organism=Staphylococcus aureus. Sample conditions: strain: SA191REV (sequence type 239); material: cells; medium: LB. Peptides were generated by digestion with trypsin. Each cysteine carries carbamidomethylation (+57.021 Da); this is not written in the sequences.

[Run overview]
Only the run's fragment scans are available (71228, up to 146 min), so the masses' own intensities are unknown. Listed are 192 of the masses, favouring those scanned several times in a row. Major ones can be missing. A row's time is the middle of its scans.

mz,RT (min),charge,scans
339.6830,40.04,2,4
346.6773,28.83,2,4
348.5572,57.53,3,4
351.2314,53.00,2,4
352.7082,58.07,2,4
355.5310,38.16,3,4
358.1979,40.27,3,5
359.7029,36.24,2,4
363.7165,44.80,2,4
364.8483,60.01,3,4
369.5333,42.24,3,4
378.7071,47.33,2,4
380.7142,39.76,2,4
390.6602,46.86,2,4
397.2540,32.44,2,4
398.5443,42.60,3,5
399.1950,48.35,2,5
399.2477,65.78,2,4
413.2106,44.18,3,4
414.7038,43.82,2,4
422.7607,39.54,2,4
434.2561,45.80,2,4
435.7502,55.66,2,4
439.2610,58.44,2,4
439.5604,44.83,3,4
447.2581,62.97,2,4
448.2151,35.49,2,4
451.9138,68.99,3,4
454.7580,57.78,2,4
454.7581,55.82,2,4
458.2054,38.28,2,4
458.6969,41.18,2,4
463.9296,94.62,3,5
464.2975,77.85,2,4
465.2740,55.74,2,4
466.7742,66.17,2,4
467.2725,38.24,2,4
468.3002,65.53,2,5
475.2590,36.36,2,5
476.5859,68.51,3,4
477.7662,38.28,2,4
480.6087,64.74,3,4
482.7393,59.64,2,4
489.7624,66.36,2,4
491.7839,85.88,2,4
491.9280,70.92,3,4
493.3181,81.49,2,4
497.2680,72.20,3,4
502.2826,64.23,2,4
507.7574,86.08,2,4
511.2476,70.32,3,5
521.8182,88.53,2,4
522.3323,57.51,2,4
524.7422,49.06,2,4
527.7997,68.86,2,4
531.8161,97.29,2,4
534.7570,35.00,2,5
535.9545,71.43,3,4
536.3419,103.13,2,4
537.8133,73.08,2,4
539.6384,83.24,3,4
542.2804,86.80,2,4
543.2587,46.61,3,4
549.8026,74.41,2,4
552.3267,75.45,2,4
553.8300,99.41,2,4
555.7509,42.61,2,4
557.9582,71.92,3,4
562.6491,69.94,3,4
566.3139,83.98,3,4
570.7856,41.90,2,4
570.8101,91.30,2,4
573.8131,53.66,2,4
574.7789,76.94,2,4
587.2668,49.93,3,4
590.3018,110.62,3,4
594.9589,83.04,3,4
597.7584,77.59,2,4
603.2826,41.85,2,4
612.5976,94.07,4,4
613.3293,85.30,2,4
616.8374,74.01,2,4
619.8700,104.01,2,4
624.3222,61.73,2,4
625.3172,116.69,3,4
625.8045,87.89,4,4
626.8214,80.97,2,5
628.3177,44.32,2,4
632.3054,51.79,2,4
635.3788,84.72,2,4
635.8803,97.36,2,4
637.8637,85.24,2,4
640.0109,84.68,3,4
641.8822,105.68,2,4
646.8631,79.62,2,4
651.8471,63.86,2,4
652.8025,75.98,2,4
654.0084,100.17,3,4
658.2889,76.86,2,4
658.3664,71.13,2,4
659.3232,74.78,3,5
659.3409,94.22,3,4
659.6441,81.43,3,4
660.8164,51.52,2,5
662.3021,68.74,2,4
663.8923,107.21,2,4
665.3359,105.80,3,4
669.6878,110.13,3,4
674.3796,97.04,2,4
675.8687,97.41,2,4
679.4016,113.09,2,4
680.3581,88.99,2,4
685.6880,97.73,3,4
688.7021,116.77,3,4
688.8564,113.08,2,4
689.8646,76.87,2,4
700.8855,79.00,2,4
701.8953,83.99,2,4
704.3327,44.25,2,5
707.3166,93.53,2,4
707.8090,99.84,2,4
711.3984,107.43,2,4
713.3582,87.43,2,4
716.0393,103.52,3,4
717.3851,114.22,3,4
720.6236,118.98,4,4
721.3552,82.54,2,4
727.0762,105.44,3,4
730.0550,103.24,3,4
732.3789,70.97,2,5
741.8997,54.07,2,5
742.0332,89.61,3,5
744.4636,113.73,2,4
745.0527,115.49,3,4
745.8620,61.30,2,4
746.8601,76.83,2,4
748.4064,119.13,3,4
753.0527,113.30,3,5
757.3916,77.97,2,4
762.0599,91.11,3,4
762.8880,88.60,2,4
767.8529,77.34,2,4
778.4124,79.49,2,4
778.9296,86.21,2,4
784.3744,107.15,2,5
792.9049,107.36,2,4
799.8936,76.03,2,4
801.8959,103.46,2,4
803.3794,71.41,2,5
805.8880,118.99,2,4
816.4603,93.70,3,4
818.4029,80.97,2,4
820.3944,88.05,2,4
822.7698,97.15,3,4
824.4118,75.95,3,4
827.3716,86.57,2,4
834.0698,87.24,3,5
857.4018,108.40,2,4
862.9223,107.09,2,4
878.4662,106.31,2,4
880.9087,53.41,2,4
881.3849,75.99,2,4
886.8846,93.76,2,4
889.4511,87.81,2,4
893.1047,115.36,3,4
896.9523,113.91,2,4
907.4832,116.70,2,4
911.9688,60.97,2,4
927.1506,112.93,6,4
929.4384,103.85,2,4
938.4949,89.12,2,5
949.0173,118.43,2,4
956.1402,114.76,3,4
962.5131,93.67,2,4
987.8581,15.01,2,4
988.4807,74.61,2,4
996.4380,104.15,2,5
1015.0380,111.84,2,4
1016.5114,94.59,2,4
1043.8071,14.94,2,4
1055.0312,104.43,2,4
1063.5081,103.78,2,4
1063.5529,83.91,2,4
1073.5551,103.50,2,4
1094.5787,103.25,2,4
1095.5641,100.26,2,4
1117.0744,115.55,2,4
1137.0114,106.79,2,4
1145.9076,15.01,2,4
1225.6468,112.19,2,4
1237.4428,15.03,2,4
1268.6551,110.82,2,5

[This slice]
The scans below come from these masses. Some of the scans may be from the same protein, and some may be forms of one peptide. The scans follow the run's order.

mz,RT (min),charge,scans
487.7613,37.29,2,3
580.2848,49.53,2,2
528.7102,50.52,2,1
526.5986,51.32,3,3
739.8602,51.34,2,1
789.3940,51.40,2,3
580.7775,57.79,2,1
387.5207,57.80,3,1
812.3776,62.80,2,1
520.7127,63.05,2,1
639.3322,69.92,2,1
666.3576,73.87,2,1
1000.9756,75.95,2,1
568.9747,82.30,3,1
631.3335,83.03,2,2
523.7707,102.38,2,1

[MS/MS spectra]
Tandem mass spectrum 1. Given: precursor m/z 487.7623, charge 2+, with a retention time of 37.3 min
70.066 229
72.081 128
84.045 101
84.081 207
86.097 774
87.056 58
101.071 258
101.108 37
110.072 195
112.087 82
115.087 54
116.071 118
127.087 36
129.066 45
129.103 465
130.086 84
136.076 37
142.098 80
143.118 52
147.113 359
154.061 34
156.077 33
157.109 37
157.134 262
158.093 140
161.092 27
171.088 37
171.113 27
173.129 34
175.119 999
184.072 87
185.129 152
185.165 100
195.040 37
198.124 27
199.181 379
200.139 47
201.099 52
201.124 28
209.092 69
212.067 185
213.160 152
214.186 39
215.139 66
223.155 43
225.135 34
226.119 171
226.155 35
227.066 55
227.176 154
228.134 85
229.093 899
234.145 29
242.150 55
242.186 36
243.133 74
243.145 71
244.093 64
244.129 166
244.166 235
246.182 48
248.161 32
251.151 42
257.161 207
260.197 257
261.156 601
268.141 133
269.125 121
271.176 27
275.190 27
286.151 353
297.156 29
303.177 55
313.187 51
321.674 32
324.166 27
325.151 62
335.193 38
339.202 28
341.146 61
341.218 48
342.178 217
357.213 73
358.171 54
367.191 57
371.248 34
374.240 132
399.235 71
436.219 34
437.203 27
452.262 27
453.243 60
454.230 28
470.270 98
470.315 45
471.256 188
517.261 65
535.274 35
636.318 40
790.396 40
Peak annotations: y1 +K at 147.113; y2 +S at 234.145; y3 +T at 335.193; y5 +EA at 535.274; y5^2 at 268.141; y6 +T at 636.318; y7^2 +P at 367.191; y8 +G at 790.396; b2 +LA at 185.129; b3 +G at 242.150; b4 +P at 339.202; y1-H2O at 129.103; y1-NH3 at 130.086; y5-H2O at 517.261; a2 at 157.134; immonium P at 70.066; immonium E-H2O at 84.045; immonium K-NH3 at 84.081; immonium L/I at 86.097; immonium K at 101.108
Likeliest peptide: LAGPTEATSK
Posterior probability: 0.80

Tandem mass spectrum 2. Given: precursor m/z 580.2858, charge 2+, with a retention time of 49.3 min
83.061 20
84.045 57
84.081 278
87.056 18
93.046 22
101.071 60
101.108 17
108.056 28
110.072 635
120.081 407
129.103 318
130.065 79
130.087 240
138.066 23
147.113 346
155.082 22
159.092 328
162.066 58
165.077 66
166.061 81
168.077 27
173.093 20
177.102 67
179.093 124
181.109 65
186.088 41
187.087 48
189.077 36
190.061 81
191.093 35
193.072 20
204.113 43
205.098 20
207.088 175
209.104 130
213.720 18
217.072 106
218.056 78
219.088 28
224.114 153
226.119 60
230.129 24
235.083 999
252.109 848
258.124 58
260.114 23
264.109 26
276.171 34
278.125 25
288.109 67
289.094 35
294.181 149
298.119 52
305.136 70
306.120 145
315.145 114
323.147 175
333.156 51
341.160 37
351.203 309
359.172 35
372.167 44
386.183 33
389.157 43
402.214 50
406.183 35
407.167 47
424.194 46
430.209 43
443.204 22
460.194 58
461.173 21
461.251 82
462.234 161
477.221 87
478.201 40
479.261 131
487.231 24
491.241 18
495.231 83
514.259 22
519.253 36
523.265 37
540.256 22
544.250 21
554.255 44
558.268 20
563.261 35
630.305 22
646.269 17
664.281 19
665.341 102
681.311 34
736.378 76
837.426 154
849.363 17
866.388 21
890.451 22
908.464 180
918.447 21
Peak annotations: y1 +K at 147.113; y2 +F at 294.181; y3 +G at 351.203; y4 +Q at 479.261; y5 +W at 665.341; y6 +A at 736.378; y7 +T at 837.426; y8 +A at 908.464; y9^2 +H at 523.265; b2 +NH at 252.109; b3 +A at 323.147; b4 +T at 424.194; b5 +A at 495.231; b6 +W at 681.311; b6^2 at 341.160; b8 +QG at 866.388; y1-H2O at 129.103; y1-NH3 at 130.087; y2-H2O at 276.171; y4-H2O at 461.251; y4-NH3 at 462.234; y8-H2O at 890.451; y9-H2O^2 at 514.259; b2-NH3 at 235.083; b3-H2O at 305.136; b3-NH3 at 306.120; b4-H2O at 406.183; b4-NH3 at 407.167; b5-H2O at 477.221; b5-NH3 at 478.201; b6-NH3 at 664.281; b8-NH3 at 849.363; a1 at 87.056; a2 at 224.114; internal AT-H2O at 155.082; internal AT at 173.093; internal GF-CO at 177.102; internal HA-CO at 181.109; internal QG at 186.088; internal GF at 205.098; internal HA at 209.104; internal AW-CO at 230.129; internal AW at 258.124; internal WQ at 315.145; internal QGF at 333.156; internal TAW at 359.172; internal WQG at 372.167; internal AWQ at 386.183; internal ATAW at 430.209; internal AWQG at 443.204; internal TAWQ at 487.231; immonium Q-NH3 at 84.045; immonium K-NH3 at 84.081; immonium Q at 101.071; immonium K at 101.108; immonium H at 110.072; immonium F at 120.081; immonium W at 159.092
Likeliest peptide: NHATAWQGFK
Posterior probability: 0.99

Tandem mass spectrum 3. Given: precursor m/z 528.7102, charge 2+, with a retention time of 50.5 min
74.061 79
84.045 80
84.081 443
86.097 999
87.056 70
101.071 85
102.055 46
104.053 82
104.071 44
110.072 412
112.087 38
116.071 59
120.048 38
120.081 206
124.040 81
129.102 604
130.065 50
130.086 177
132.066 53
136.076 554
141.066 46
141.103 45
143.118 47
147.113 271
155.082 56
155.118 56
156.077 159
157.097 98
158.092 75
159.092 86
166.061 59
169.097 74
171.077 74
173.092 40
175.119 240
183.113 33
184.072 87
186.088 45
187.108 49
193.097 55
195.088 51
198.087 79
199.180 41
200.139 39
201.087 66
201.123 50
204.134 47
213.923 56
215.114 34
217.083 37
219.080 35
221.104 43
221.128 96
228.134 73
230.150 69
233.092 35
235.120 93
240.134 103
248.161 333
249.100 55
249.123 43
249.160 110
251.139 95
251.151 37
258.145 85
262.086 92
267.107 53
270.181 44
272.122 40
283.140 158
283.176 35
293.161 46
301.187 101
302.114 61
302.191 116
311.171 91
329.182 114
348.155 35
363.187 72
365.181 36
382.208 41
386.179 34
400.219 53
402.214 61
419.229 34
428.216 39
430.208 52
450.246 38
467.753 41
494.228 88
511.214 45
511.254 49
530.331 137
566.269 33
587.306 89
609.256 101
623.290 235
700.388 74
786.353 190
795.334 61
Peak annotations: y1 +K at 147.113; y2 +T at 248.161; y3 +D at 363.187; y4 +M at 494.228; y5 +D at 609.256; y6 +W at 795.334; b3 +GGM[Oxidation] at 262.086; y1-H2O at 129.102; y1-NH3 at 130.086; y2-H2O at 230.150; b3-CH4SO at 198.087; a2 at 87.056; immonium T at 74.061; immonium K-NH3 at 84.081; immonium M at 104.053; immonium W at 159.092
Likeliest peptide: GGM[Oxidation]WDMDTK
Posterior probability: 0.90

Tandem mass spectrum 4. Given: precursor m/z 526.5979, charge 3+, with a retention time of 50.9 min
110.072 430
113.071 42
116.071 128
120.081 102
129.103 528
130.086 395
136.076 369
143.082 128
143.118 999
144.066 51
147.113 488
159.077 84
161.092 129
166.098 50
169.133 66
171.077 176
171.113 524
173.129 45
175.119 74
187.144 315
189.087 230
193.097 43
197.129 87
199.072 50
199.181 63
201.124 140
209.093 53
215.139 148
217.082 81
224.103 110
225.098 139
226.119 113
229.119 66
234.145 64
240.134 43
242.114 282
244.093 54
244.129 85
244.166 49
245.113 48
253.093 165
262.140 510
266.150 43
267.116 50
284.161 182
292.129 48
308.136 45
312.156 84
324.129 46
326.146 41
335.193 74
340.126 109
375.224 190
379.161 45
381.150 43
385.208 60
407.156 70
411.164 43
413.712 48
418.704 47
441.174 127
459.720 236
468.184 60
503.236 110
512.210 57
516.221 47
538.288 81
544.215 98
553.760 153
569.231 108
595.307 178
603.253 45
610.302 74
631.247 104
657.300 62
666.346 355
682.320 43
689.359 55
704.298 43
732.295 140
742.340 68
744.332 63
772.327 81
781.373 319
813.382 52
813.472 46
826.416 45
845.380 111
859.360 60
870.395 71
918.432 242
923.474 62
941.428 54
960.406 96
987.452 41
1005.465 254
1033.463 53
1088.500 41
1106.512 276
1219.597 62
Peak annotations: y1 +K at 147.113; y2 +D at 262.140; y3 +L at 375.224; y4 +Y at 538.288; y5 +G at 595.307; y6 +A at 666.346; y7 +D at 781.373; y8 +H at 918.432; y8^2 at 459.720; y9 +S at 1005.465; y9^2 at 503.236; y10 +T at 1106.512; y10^2 at 553.760; y11 +I at 1219.597; y11^2 at 610.302; b2 +VA at 171.113; y1-H2O at 129.103; y1-NH3 at 130.086; y2-H2O at 244.129; y2-NH3 at 245.113; y9-H2O at 987.452; y10-H2O at 1088.500; b3-H2O at 240.134; a2 at 143.118; internal AS at 159.077; internal ST-CO at 161.092; internal ST-H2O at 171.077; internal TI-CO at 187.144; internal ST at 189.087; internal TI-H2O at 197.129; internal LD-CO at 201.124; internal TI at 215.139; internal SH at 225.098; internal LD at 229.119; internal DAG at 244.093; internal HD at 253.093; internal AGY at 292.129; internal TSH-H2O at 308.136; internal HDA at 324.129; internal TSH at 326.146; internal SHD at 340.126; internal HDAG at 381.150; internal DAGY at 407.156; internal SHDA at 411.164; internal TSHD at 441.174; immonium H at 110.072; immonium Y at 136.076
Likeliest peptide: VASTITSHDAGYLDK
Posterior probability: 0.99

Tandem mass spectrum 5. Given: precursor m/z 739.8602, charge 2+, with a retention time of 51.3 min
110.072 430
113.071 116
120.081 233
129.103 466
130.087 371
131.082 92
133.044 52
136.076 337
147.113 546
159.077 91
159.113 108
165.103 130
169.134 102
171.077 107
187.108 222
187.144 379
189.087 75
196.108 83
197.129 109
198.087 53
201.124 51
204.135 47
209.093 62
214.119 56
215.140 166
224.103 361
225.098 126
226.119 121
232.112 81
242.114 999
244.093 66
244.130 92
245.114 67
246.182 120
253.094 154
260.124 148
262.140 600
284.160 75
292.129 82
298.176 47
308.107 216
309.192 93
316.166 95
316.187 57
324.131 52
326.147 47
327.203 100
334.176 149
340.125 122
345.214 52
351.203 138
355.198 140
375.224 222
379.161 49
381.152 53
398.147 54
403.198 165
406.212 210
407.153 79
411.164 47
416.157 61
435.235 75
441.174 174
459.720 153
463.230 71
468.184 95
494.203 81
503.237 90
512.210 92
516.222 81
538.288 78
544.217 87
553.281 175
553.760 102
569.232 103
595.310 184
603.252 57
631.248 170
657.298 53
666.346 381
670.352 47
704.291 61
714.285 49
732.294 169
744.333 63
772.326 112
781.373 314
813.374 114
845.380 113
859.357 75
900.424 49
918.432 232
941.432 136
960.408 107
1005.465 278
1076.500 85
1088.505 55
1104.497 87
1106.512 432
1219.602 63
Relative to scan 4, this peptide measures about 99.07 Da lighter. Shared peaks include that scan's y7, y8, y8^2, y9, y9^2, y10, y10^2 and y11.
Peak annotations: y1 +K at 147.113; y2 +D at 262.140; y3 +L at 375.224; y4 +Y at 538.288; y5 +G at 595.310; y6 +A at 666.346; y7 +D at 781.373; y8 +H at 918.432; y8^2 at 459.720; y9 +S at 1005.465; y9^2 at 503.237; y10 +T at 1106.512; y10^2 at 553.760; y11 +I at 1219.602; b2 +AS at 159.077; b3 +T at 260.124; b8 at 813.374; b10 +AG at 941.432; b11 +Y at 1104.497; y1-H2O at 129.103; y1-NH3 at 130.087; y2-H2O at 244.130; y2-NH3 at 245.114; y8-H2O at 900.424; y10-H2O at 1088.505; b3-H2O at 242.114; b4-H2O at 355.198; a2 at 131.082; a11 at 1076.500; internal ST-H2O at 171.077; internal TI-CO at 187.144; internal ST at 189.087; internal TI-H2O at 197.129; internal TI at 215.140; internal SH at 225.098; internal DAG at 244.093; internal HD at 253.094; internal AGY at 292.129; internal TIT-H2O at 298.176; internal TIT at 316.187; internal HDA at 324.131; internal TSH at 326.147; internal GYL at 334.176; internal SHD at 340.125; internal HDAG at 381.152; internal SHDA at 411.164; internal TSHD at 441.174; immonium H at 110.072; immonium Y at 136.076
Likeliest peptide: ASTITSHDAGYLDK
Posterior probability: 0.99

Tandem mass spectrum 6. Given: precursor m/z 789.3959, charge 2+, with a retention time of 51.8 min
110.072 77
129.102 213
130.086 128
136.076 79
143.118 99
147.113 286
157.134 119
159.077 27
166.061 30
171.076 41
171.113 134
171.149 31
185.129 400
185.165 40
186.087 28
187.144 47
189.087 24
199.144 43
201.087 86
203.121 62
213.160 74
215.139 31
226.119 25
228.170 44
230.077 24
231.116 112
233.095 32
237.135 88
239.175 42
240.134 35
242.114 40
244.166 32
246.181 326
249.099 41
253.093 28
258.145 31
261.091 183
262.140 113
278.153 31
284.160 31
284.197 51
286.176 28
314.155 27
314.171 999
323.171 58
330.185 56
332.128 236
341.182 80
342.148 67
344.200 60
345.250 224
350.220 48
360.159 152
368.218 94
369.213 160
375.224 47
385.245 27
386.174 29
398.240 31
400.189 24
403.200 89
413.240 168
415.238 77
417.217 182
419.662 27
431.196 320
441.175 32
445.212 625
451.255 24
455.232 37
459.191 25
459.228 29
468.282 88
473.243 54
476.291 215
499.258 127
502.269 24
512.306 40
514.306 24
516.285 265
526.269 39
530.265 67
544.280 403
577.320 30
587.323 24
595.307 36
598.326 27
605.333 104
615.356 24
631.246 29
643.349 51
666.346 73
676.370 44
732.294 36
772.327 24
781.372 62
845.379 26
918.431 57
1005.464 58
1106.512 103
The same neutral mass as scan 4, in a different charge state. Recurring here: scan 4's y2, y3, y5, y6, y7, y8, y9 and y10.
Peak annotations: y1 +K at 147.113; y2 +D at 262.140; y3 +L at 375.224; y5 +GY at 595.307; y6 +A at 666.346; y7 +D at 781.372; y8 +H at 918.431; y9 +S at 1005.464; y10 +T at 1106.512; b2 +VA at 171.113; b3 +S at 258.145; y1-H2O at 129.102; y1-NH3 at 130.086; b3-H2O at 240.134; b4-H2O at 341.182; a2 at 143.118; immonium H at 110.072; immonium Y at 136.076
Likeliest peptide: VASTITSHDAGYLDK
Posterior probability: 0.99

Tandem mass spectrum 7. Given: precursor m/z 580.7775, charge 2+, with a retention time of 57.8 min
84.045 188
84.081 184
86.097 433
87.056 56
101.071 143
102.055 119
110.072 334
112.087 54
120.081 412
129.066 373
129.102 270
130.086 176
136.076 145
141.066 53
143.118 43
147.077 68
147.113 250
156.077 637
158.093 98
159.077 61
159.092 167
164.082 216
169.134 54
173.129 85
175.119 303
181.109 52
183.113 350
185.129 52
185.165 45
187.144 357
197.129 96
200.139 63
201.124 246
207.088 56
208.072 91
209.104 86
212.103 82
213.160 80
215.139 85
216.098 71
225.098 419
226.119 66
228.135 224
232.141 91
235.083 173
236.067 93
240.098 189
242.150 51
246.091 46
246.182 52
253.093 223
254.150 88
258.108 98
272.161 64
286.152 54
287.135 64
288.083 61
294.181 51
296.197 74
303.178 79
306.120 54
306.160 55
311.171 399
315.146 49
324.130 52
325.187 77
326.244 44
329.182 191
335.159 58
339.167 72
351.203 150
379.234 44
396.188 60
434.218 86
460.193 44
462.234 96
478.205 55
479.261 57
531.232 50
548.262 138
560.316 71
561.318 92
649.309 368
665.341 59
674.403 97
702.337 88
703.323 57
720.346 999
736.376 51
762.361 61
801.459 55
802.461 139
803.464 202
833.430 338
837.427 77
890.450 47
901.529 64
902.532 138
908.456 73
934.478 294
Against scan 2, this peptide measures about 0.98 Da heavier. Recurring here: scan 2's y1, y2, y3, y4, y5, y6, y7 and y8. Shifted by that mass: that scan's b2 to 253.093, b3 to 324.130.
Peak annotations: y1 +K at 147.113; y2 +F at 294.181; y3 +G at 351.203; y4 +Q at 479.261; y5 +W at 665.341; y6 +A at 736.376; y7 +T at 837.427; y8 +A at 908.456; b2 +N[Deamidated]H at 253.093; b3 +A at 324.130; y1-H2O at 129.102; y1-NH3 at 130.086; y4-NH3 at 462.234; y8-H2O at 890.450; b2-H2O at 235.083; b2-NH3 at 236.067; b3-H2O at 306.120; b5-H2O at 478.205; b5-NH3^2 at 240.098; a2 at 225.098; immonium Q-NH3 at 84.045; immonium K-NH3 at 84.081; immonium Q at 101.071; immonium H at 110.072; immonium F at 120.081; immonium W at 159.092
Likeliest peptide: N[Deamidated]HATAWQGFK
Posterior probability: 0.99

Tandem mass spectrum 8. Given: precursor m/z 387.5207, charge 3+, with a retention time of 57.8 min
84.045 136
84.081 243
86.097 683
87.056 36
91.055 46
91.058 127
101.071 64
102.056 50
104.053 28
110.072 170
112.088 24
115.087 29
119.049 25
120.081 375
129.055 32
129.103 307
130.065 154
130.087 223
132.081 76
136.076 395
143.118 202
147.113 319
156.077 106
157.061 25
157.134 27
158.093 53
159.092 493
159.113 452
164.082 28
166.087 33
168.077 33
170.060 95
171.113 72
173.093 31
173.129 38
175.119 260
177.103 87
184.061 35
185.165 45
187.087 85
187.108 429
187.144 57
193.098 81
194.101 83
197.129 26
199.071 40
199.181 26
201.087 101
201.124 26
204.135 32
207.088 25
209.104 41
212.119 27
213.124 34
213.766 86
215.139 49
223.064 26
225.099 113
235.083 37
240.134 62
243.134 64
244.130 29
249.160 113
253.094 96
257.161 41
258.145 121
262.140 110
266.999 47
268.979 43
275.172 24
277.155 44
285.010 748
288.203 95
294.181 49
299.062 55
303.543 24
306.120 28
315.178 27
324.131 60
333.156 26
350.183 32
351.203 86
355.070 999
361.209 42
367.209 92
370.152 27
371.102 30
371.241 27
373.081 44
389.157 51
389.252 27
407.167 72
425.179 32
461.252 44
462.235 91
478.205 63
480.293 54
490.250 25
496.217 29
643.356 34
The same neutral mass as scan 7, at another charge and at about the same time. Shared peaks include scan 7's b2, b3, y1, y2 and y3.
Peak annotations: y1 +K at 147.113; y2 +F at 294.181; y3 +G at 351.203; y4^2 +Q at 240.134; b2 +N[Deamidated]H at 253.094; b3 +A at 324.131; b4 +T at 425.179; b5 +A at 496.217; y1-H2O at 129.103; y1-NH3 at 130.087; y2-NH3 at 277.155; y4-H2O at 461.252; y4-NH3 at 462.235; b2-H2O at 235.083; b3-H2O at 306.120; b4-H2O at 407.167; b5-H2O at 478.205; a2 at 225.099; internal ATA at 244.130; internal QGF at 333.156; immonium Q-NH3 at 84.045; immonium K-NH3 at 84.081; immonium Q at 101.071; immonium H at 110.072; immonium F at 120.081; immonium W at 159.092
Likeliest peptide: N[Deamidated]HATAWQGFK
Posterior probability: 0.98

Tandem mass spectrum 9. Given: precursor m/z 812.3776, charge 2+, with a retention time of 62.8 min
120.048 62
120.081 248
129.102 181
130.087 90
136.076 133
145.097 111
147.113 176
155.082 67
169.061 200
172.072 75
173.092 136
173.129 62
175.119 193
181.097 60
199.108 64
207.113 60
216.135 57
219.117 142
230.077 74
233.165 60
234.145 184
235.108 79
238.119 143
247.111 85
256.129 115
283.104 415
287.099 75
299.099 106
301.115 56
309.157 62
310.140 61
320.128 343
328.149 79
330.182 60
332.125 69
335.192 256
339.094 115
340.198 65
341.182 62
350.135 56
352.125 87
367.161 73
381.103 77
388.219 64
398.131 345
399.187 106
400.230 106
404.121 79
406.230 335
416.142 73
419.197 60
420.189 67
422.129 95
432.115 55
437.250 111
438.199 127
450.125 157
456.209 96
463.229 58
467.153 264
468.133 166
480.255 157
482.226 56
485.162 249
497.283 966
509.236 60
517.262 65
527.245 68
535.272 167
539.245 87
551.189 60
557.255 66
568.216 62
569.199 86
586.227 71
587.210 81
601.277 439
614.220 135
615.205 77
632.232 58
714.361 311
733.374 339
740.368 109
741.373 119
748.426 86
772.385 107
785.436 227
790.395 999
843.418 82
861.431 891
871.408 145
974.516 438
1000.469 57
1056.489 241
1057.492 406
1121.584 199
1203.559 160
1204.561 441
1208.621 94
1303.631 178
Peak annotations: y1 +K at 147.113; y2 +S at 234.145; y3 +T at 335.192; y4 +A at 406.230; y5 +E at 535.272; y7 +PT at 733.374; y8 +G at 790.395; y9 +A at 861.431; y10 +L at 974.516; y11 +F at 1121.584; y12 +S at 1208.621; b3 +EGN at 301.115; b4 +D at 416.142; y1-H2O at 129.102; y1-NH3 at 130.087; y2-H2O at 216.135; y4-H2O at 388.219; y5-H2O at 517.262; y8-H2O at 772.385; y9-H2O at 843.418; b2-H2O at 169.061; b3-H2O at 283.104; b4-H2O at 398.131; b5-H2O at 485.162; b6-H2O at 632.232; internal GPT-H2O at 238.119; internal GPT at 256.129; internal GND at 287.099; internal PTE-H2O at 310.140; internal PTE at 328.149; internal DSF-H2O at 332.125; internal DSF at 350.135; internal PTEA at 399.187; immonium F at 120.081
Likeliest peptide: EGNDSFLAGPTEATSK
Posterior probability: 0.99

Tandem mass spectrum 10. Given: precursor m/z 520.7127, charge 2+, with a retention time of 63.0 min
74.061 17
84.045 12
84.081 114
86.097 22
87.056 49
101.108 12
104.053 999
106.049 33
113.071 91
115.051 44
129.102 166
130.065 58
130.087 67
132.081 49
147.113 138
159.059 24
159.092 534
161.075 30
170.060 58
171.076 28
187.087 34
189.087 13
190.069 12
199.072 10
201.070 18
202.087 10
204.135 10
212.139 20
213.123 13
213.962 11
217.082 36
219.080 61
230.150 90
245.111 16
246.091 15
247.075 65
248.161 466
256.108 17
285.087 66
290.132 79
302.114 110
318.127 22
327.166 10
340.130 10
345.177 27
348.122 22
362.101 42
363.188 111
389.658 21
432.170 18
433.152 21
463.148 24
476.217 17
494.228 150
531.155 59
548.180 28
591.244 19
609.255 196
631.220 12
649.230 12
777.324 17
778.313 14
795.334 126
Relative to scan 3, this peptide measures about 15.99 Da lighter. The peaks in common include that scan's y1, y2, y3, y4, y5 and y6. Shifted by that mass: scan 3's b3 to 246.091.
Peak annotations: y1 +K at 147.113; y2 +T at 248.161; y3 +D at 363.188; y4 +M at 494.228; y5 +D at 609.255; y6 +W at 795.334; b2 +GG at 115.051; b3 +M at 246.091; b4 +W at 432.170; y1-H2O at 129.102; y1-NH3 at 130.087; y2-H2O at 230.150; y3-H2O at 345.177; y4-H2O at 476.217; y5-H2O at 591.244; y6-H2O at 777.324; y6-NH3 at 778.313; y6-NH3^2 at 389.658; a2 at 87.056; internal DT-CO at 189.087; internal DT-H2O at 199.072; internal DT at 217.082; internal DM-CO at 219.080; internal DM at 247.075; internal MW-CO at 290.132; internal WD at 302.114; internal MW at 318.127; internal MDT at 348.122; internal DMD at 362.101; internal MWD at 433.152; internal DMDT at 463.148; internal WDMD at 548.180; immonium T at 74.061; immonium K-NH3 at 84.081; immonium K at 101.108; immonium M at 104.053; immonium W at 159.092
Likeliest peptide: GGMWDMDTK
Posterior probability: 0.99

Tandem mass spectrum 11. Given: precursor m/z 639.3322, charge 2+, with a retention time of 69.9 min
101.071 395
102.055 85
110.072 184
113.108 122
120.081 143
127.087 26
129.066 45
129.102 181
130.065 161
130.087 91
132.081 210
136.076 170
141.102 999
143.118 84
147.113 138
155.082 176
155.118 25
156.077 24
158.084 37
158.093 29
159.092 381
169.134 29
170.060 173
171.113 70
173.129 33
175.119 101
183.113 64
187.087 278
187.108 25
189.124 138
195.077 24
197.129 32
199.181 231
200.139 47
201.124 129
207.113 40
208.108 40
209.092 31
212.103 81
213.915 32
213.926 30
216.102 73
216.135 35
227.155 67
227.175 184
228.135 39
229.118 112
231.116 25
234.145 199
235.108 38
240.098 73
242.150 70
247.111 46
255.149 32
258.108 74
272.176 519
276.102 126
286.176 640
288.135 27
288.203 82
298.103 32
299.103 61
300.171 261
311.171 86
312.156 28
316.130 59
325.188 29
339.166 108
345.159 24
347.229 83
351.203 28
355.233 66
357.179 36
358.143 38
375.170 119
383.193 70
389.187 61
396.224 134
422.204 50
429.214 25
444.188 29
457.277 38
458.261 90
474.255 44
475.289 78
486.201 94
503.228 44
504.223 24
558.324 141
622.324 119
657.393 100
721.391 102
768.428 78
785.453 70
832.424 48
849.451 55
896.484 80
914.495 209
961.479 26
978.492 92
Peak annotations: y1 +K at 147.113; y2 +S at 234.145; y3 +L at 347.229; y4 +Q at 475.289; y5 +M[Oxidation] at 622.324; y6 +V at 721.391; y7 +Q at 849.451; y8 +E at 978.492; b2 +LW at 300.171; b3 +E at 429.214; y1-H2O at 129.102; y1-NH3 at 130.087; y2-H2O at 216.135; y4-H2O at 457.277; y4-NH3 at 458.261; y5-CH4SO at 558.324; y6-CH4SO at 657.393; y7-CH4SO at 785.453; y7-NH3 at 832.424; y8-CH4SO at 914.495; a2 at 272.176; internal EQV-H2O at 339.166; internal EQV at 357.179; internal QVM[Oxidation] at 375.170; internal M[Oxidation]QL at 389.187; internal WEQ at 444.188; internal QVM[Oxidation]Q at 503.228; immonium Q at 101.071; immonium E at 102.055; immonium W at 159.092
Likeliest peptide: LWEQVM[Oxidation]QLSK
Posterior probability: 0.99

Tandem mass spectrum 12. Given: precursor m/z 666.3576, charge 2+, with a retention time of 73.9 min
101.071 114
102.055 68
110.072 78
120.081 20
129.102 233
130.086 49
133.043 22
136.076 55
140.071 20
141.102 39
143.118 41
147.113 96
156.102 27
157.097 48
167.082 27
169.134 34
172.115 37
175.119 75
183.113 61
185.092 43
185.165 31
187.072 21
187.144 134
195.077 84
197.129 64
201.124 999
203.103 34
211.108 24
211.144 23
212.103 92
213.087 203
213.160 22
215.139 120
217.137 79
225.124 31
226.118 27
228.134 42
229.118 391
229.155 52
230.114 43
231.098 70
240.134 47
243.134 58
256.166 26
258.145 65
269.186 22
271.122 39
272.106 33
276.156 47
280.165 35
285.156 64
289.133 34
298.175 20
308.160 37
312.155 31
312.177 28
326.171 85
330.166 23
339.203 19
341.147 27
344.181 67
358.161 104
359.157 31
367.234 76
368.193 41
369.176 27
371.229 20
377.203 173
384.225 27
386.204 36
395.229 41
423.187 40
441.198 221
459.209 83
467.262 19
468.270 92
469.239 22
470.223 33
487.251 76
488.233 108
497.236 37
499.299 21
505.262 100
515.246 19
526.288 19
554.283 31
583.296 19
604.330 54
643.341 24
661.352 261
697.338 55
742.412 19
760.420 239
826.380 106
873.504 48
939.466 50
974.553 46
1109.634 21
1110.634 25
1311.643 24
Peak annotations: y1 +K at 147.113; y2 +E at 276.156; y3 +T at 377.203; y4 +Q at 505.262; y5 +V at 604.330; y6 +G at 661.352; y7 +V at 760.420; y8 +I at 873.504; y9 +T at 974.553; b2 +DL at 229.118; b3 +E at 358.161; b4 +T at 459.209; y1-H2O at 129.102; y1-NH3 at 130.086; y2-H2O at 258.145; y4-H2O at 487.251; y4-NH3 at 488.233; y6-H2O at 643.341; y7-H2O at 742.412; b2-H2O at 211.108; b4-H2O at 441.198; b5-H2O at 554.283; a2 at 201.124; a3 at 330.166; internal VG at 157.097; internal IV-CO at 185.165; internal TI-CO at 187.144; internal TI-H2O at 197.129; internal ET-CO at 203.103; internal QT-H2O at 212.103; internal ET-H2O at 213.087; internal IV at 213.160; internal TI at 215.139; internal LE-H2O at 225.124; internal VQ at 228.134; internal QT at 230.114; internal ET at 231.098; internal LE at 243.134; internal VGV at 256.166; internal GVQ at 285.156; internal LET-H2O at 326.171; internal QTE-H2O at 341.147; internal LET at 344.181; internal QTE at 359.157; internal TIVG at 371.229; internal VGVQ at 384.225; internal GVQT at 386.204; immonium Q at 101.071; immonium E at 102.055
Likeliest peptide: DLETIVGVQTEK
Posterior probability: 0.99

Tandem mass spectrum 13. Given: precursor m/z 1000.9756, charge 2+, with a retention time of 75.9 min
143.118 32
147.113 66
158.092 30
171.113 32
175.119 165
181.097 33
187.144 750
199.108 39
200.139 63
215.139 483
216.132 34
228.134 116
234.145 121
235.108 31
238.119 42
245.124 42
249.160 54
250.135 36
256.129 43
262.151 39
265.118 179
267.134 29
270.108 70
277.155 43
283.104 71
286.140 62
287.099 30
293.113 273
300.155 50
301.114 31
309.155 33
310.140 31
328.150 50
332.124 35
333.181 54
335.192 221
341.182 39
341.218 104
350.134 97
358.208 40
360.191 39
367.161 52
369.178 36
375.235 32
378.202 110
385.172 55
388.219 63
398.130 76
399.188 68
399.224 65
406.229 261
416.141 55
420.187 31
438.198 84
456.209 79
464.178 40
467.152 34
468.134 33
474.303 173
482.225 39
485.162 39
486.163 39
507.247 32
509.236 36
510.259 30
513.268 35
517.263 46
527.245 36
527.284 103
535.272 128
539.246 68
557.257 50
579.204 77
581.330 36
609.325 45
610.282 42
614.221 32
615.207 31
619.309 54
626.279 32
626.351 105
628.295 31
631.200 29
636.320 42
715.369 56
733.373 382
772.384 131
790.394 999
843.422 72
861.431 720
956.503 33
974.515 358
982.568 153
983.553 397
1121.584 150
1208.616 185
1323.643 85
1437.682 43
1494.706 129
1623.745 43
Compared with scan 9, the neutral mass is about 377.20 Da heavier. Recurring here: scan 9's y4, y5, y7, y8, y9, y10, y11 and y12.
Peak annotations: y1 +K at 147.113; y2 +S at 234.145; y3 +T at 335.192; y4 +A at 406.229; y5 +E at 535.272; y6 +T at 636.320; y7 +P at 733.373; y8 +G at 790.394; y9 +A at 861.431; y10 +L at 974.515; y11 +F at 1121.584; y12 +S at 1208.616; y13 +D at 1323.643; y14 +N at 1437.682; y15 +G at 1494.706; y16 +E at 1623.745; b2 +TL at 215.139; b3 +Y at 378.202; b4 +E at 507.247; y2-H2O at 216.132; y4-H2O at 388.219; y5-H2O at 517.263; y7-H2O at 715.369; y8-H2O at 772.384; y9-H2O at 843.422; y10-H2O at 956.503; b3-H2O at 360.191; a2 at 187.144; internal PT-CO at 171.113; internal PT-H2O at 181.097; internal PT at 199.108; internal SF at 235.108; internal GPT-H2O at 238.119; internal LY-CO at 249.160; internal GPT at 256.129; internal YE-CO at 265.118; internal LY at 277.155; internal EGN-H2O at 283.104; internal GND at 287.099; internal YE at 293.113; internal EGN at 301.114; internal PTE-H2O at 310.140; internal PTE at 328.150; internal YEG-H2O at 332.124; internal YEG at 350.134; internal GPTE at 385.172; internal PTEA at 399.188; internal EGND at 416.141; internal YEGN at 464.178
Likeliest peptide: TLYEGNDSFLAGPTEATSK
Posterior probability: 0.99

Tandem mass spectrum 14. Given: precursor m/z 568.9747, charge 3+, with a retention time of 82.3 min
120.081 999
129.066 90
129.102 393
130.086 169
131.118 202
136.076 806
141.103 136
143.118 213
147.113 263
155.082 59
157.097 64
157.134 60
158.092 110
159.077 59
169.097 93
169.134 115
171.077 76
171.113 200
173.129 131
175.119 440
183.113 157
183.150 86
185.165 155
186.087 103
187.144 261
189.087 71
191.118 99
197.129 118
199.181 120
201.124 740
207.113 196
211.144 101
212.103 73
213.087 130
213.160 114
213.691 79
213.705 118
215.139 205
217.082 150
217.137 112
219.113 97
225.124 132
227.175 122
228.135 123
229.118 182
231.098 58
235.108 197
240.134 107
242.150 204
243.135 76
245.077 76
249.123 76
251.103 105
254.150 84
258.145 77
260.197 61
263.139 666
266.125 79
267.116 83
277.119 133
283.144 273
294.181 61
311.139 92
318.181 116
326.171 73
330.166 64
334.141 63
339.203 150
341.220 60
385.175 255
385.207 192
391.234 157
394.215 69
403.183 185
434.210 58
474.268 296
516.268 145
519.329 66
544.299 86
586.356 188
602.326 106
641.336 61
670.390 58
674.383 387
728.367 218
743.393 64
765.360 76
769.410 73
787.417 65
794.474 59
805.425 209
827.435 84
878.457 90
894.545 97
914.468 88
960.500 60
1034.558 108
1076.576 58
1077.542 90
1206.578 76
Relative to scan 12, the neutral mass is about 373.20 Da heavier. Shared peaks include that scan's b2 and y1. Shifted by that mass: scan 12's y4 to 878.457 (y7 here), y6 to 1034.558 (y9 here).
Peak annotations: y1 +K at 147.113; y2 +F at 294.181; y3 +P at 391.234; y4 +K at 519.329; y7 +Q[Deamidated]TE at 878.457; y9 +GV at 1034.558; y12^2 +TIV at 674.383; b2 +DL at 229.118; y1-H2O at 129.102; y1-NH3 at 130.086; y8-NH3 at 960.500; a2 at 201.124; a3 at 330.166; internal VGVQ[Deamidated] at 385.207; immonium F at 120.081
Likeliest peptide: DLETIVGVQ[Deamidated]TEKPFK
Posterior probability: 0.85
Likely interfering peptide: HQHILGTLMSLGIER (3+), giving y1 at 175.119; b2 at 266.125; b3 at 403.183; y4 at 474.268; b4 at 516.268; b7 at 787.417; y7 at 805.425; y10 at 1076.576

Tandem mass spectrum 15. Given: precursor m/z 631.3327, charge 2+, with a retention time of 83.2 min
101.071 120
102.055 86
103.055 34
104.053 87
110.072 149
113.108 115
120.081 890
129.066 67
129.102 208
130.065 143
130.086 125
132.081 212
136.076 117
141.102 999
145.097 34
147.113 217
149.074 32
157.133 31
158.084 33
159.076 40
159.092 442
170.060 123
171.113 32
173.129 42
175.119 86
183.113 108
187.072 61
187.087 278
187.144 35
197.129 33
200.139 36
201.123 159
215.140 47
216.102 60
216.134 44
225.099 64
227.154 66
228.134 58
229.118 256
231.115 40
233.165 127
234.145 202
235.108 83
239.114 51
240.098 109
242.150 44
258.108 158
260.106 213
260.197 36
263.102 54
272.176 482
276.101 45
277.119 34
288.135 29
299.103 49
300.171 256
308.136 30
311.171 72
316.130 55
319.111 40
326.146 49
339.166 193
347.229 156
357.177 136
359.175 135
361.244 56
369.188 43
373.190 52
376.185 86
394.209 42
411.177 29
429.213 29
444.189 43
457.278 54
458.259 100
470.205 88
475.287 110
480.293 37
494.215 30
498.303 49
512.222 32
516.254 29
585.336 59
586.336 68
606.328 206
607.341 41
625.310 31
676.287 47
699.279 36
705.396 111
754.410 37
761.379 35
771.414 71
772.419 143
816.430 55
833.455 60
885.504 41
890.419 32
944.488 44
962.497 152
Against scan 11, this peptide measures about 16.00 Da lighter. Recurring here: that scan's b2, b3, y1, y2, y3 and y4. Shifted by that mass: that scan's y5 to 606.328, y6 to 705.396, y7 to 833.455, y8 to 962.497.
Peak annotations: y1 +K at 147.113; y2 +S at 234.145; y3 +L at 347.229; y4 +Q at 475.287; y5 +M at 606.328; y6 +V at 705.396; y7 +Q at 833.455; y8 +E at 962.497; b2 +LW at 300.171; b3 +E at 429.213; y1-H2O at 129.102; y1-NH3 at 130.086; y2-H2O at 216.134; y4-H2O at 457.278; y4-NH3 at 458.259; y7-NH3 at 816.430; y8-H2O at 944.488; a2 at 272.176; internal EQV-H2O at 339.166; internal EQV at 357.177; internal QVM at 359.175; internal MQL at 373.190; internal WEQ at 444.189; immonium Q at 101.071; immonium E at 102.055; immonium M at 104.053; immonium W at 159.092
Likeliest peptide: LWEQVMQLSK
Posterior probability: 0.99
Likely interfering peptide: IDFIWSHTLK (2+), giving b2 at 229.118; y2 at 260.197; y3 at 361.244; b3 at 376.185; y4 at 498.303; y5 at 585.336; y6 at 771.414

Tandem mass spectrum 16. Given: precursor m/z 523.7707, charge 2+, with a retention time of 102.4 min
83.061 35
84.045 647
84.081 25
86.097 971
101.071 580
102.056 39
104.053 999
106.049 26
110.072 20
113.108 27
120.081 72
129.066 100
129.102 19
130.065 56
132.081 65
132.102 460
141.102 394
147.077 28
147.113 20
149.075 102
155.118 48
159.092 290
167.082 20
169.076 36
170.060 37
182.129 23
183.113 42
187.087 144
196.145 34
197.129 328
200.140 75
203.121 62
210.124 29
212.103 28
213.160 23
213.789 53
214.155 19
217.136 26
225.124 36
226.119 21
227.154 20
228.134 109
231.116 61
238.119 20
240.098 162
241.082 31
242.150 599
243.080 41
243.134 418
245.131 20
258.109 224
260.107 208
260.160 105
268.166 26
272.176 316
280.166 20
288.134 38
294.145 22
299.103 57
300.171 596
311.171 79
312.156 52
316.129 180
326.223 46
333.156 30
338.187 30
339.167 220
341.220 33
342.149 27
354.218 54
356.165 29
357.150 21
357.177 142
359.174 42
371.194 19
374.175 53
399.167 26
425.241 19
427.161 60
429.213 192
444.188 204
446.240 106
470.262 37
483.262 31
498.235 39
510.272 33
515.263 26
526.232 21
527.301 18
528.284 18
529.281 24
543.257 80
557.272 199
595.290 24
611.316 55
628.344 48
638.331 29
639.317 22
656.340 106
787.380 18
Relative to scan 15, this peptide measures about 215.12 Da lighter. Recurring here: scan 15's b2 and b3. Moved by the same mass: that scan's y3 to 132.102 (y1 here), y4 to 260.160 (y2 here).
Peak annotations: y1 +L at 132.102; y2 +Q at 260.160; b2 +LW at 300.171; b3 +E at 429.213; b4 +Q at 557.272; b5 +V at 656.340; b6 +M at 787.380; y2-H2O at 242.150; y2-NH3 at 243.134; y3-NH3 at 374.175; b5-H2O at 638.331; b5-NH3 at 639.317; a2 at 272.176; a4 at 529.281; a5 at 628.344; parent-NH3^2 at 515.263; internal QV-CO at 200.140; internal VM-CO at 203.121; internal QV at 228.134; internal VM at 231.116; internal EQ-H2O at 240.098; internal EQ at 258.109; internal MQ at 260.107; internal WE-CO at 288.134; internal WE at 316.129; internal EQV-H2O at 339.167; internal EQV at 357.177; internal QVM at 359.174; internal WEQ at 444.188; internal WEQV at 543.257; immonium E-H2O at 84.045; immonium L/I at 86.097; immonium Q at 101.071; immonium E at 102.056; immonium M at 104.053; immonium W at 159.092
Likeliest peptide: LWEQVMQL
Posterior probability: 0.98

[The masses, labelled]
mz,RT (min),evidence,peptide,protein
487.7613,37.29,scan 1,LAGPTEATSK (uncertain),"pflB, if the peptide is right"
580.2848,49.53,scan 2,NHATAWQGFK,pflB
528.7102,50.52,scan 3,GGM[Oxidation]WDMDTK,pflB
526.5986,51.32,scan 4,VASTITSHDAGYLDK,pflB
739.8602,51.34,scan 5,ASTITSHDAGYLDK,pflB
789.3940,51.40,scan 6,VASTITSHDAGYLDK,pflB
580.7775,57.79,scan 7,N[Deamidated]HATAWQGFK,pflB
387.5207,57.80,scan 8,N[Deamidated]HATAWQGFK,pflB
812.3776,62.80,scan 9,EGNDSFLAGPTEATSK,pflB
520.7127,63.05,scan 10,GGMWDMDTK,pflB
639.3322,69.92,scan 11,LWEQVM[Oxidation]QLSK,pflB
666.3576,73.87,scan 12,DLETIVGVQTEK,pflB
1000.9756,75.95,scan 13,TLYEGNDSFLAGPTEATSK,pflB
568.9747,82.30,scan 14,DLETIVGVQ[Deamidated]TEKPFK,pflB
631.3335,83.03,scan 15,LWEQVMQLSK,pflB
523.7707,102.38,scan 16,LWEQVMQL,pflB

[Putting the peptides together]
- Scans 2, 3, 4, 5, 6, 7, 8, 9, 10, 11, 12, 13, 14, 15 and 16: 10 peptides of Formate acetyltransferase (pflB, Q99WZ7). These scans cover residues 7-16, 35-63 and 69-107 of its 749 residues. Scan 1 may belong here too.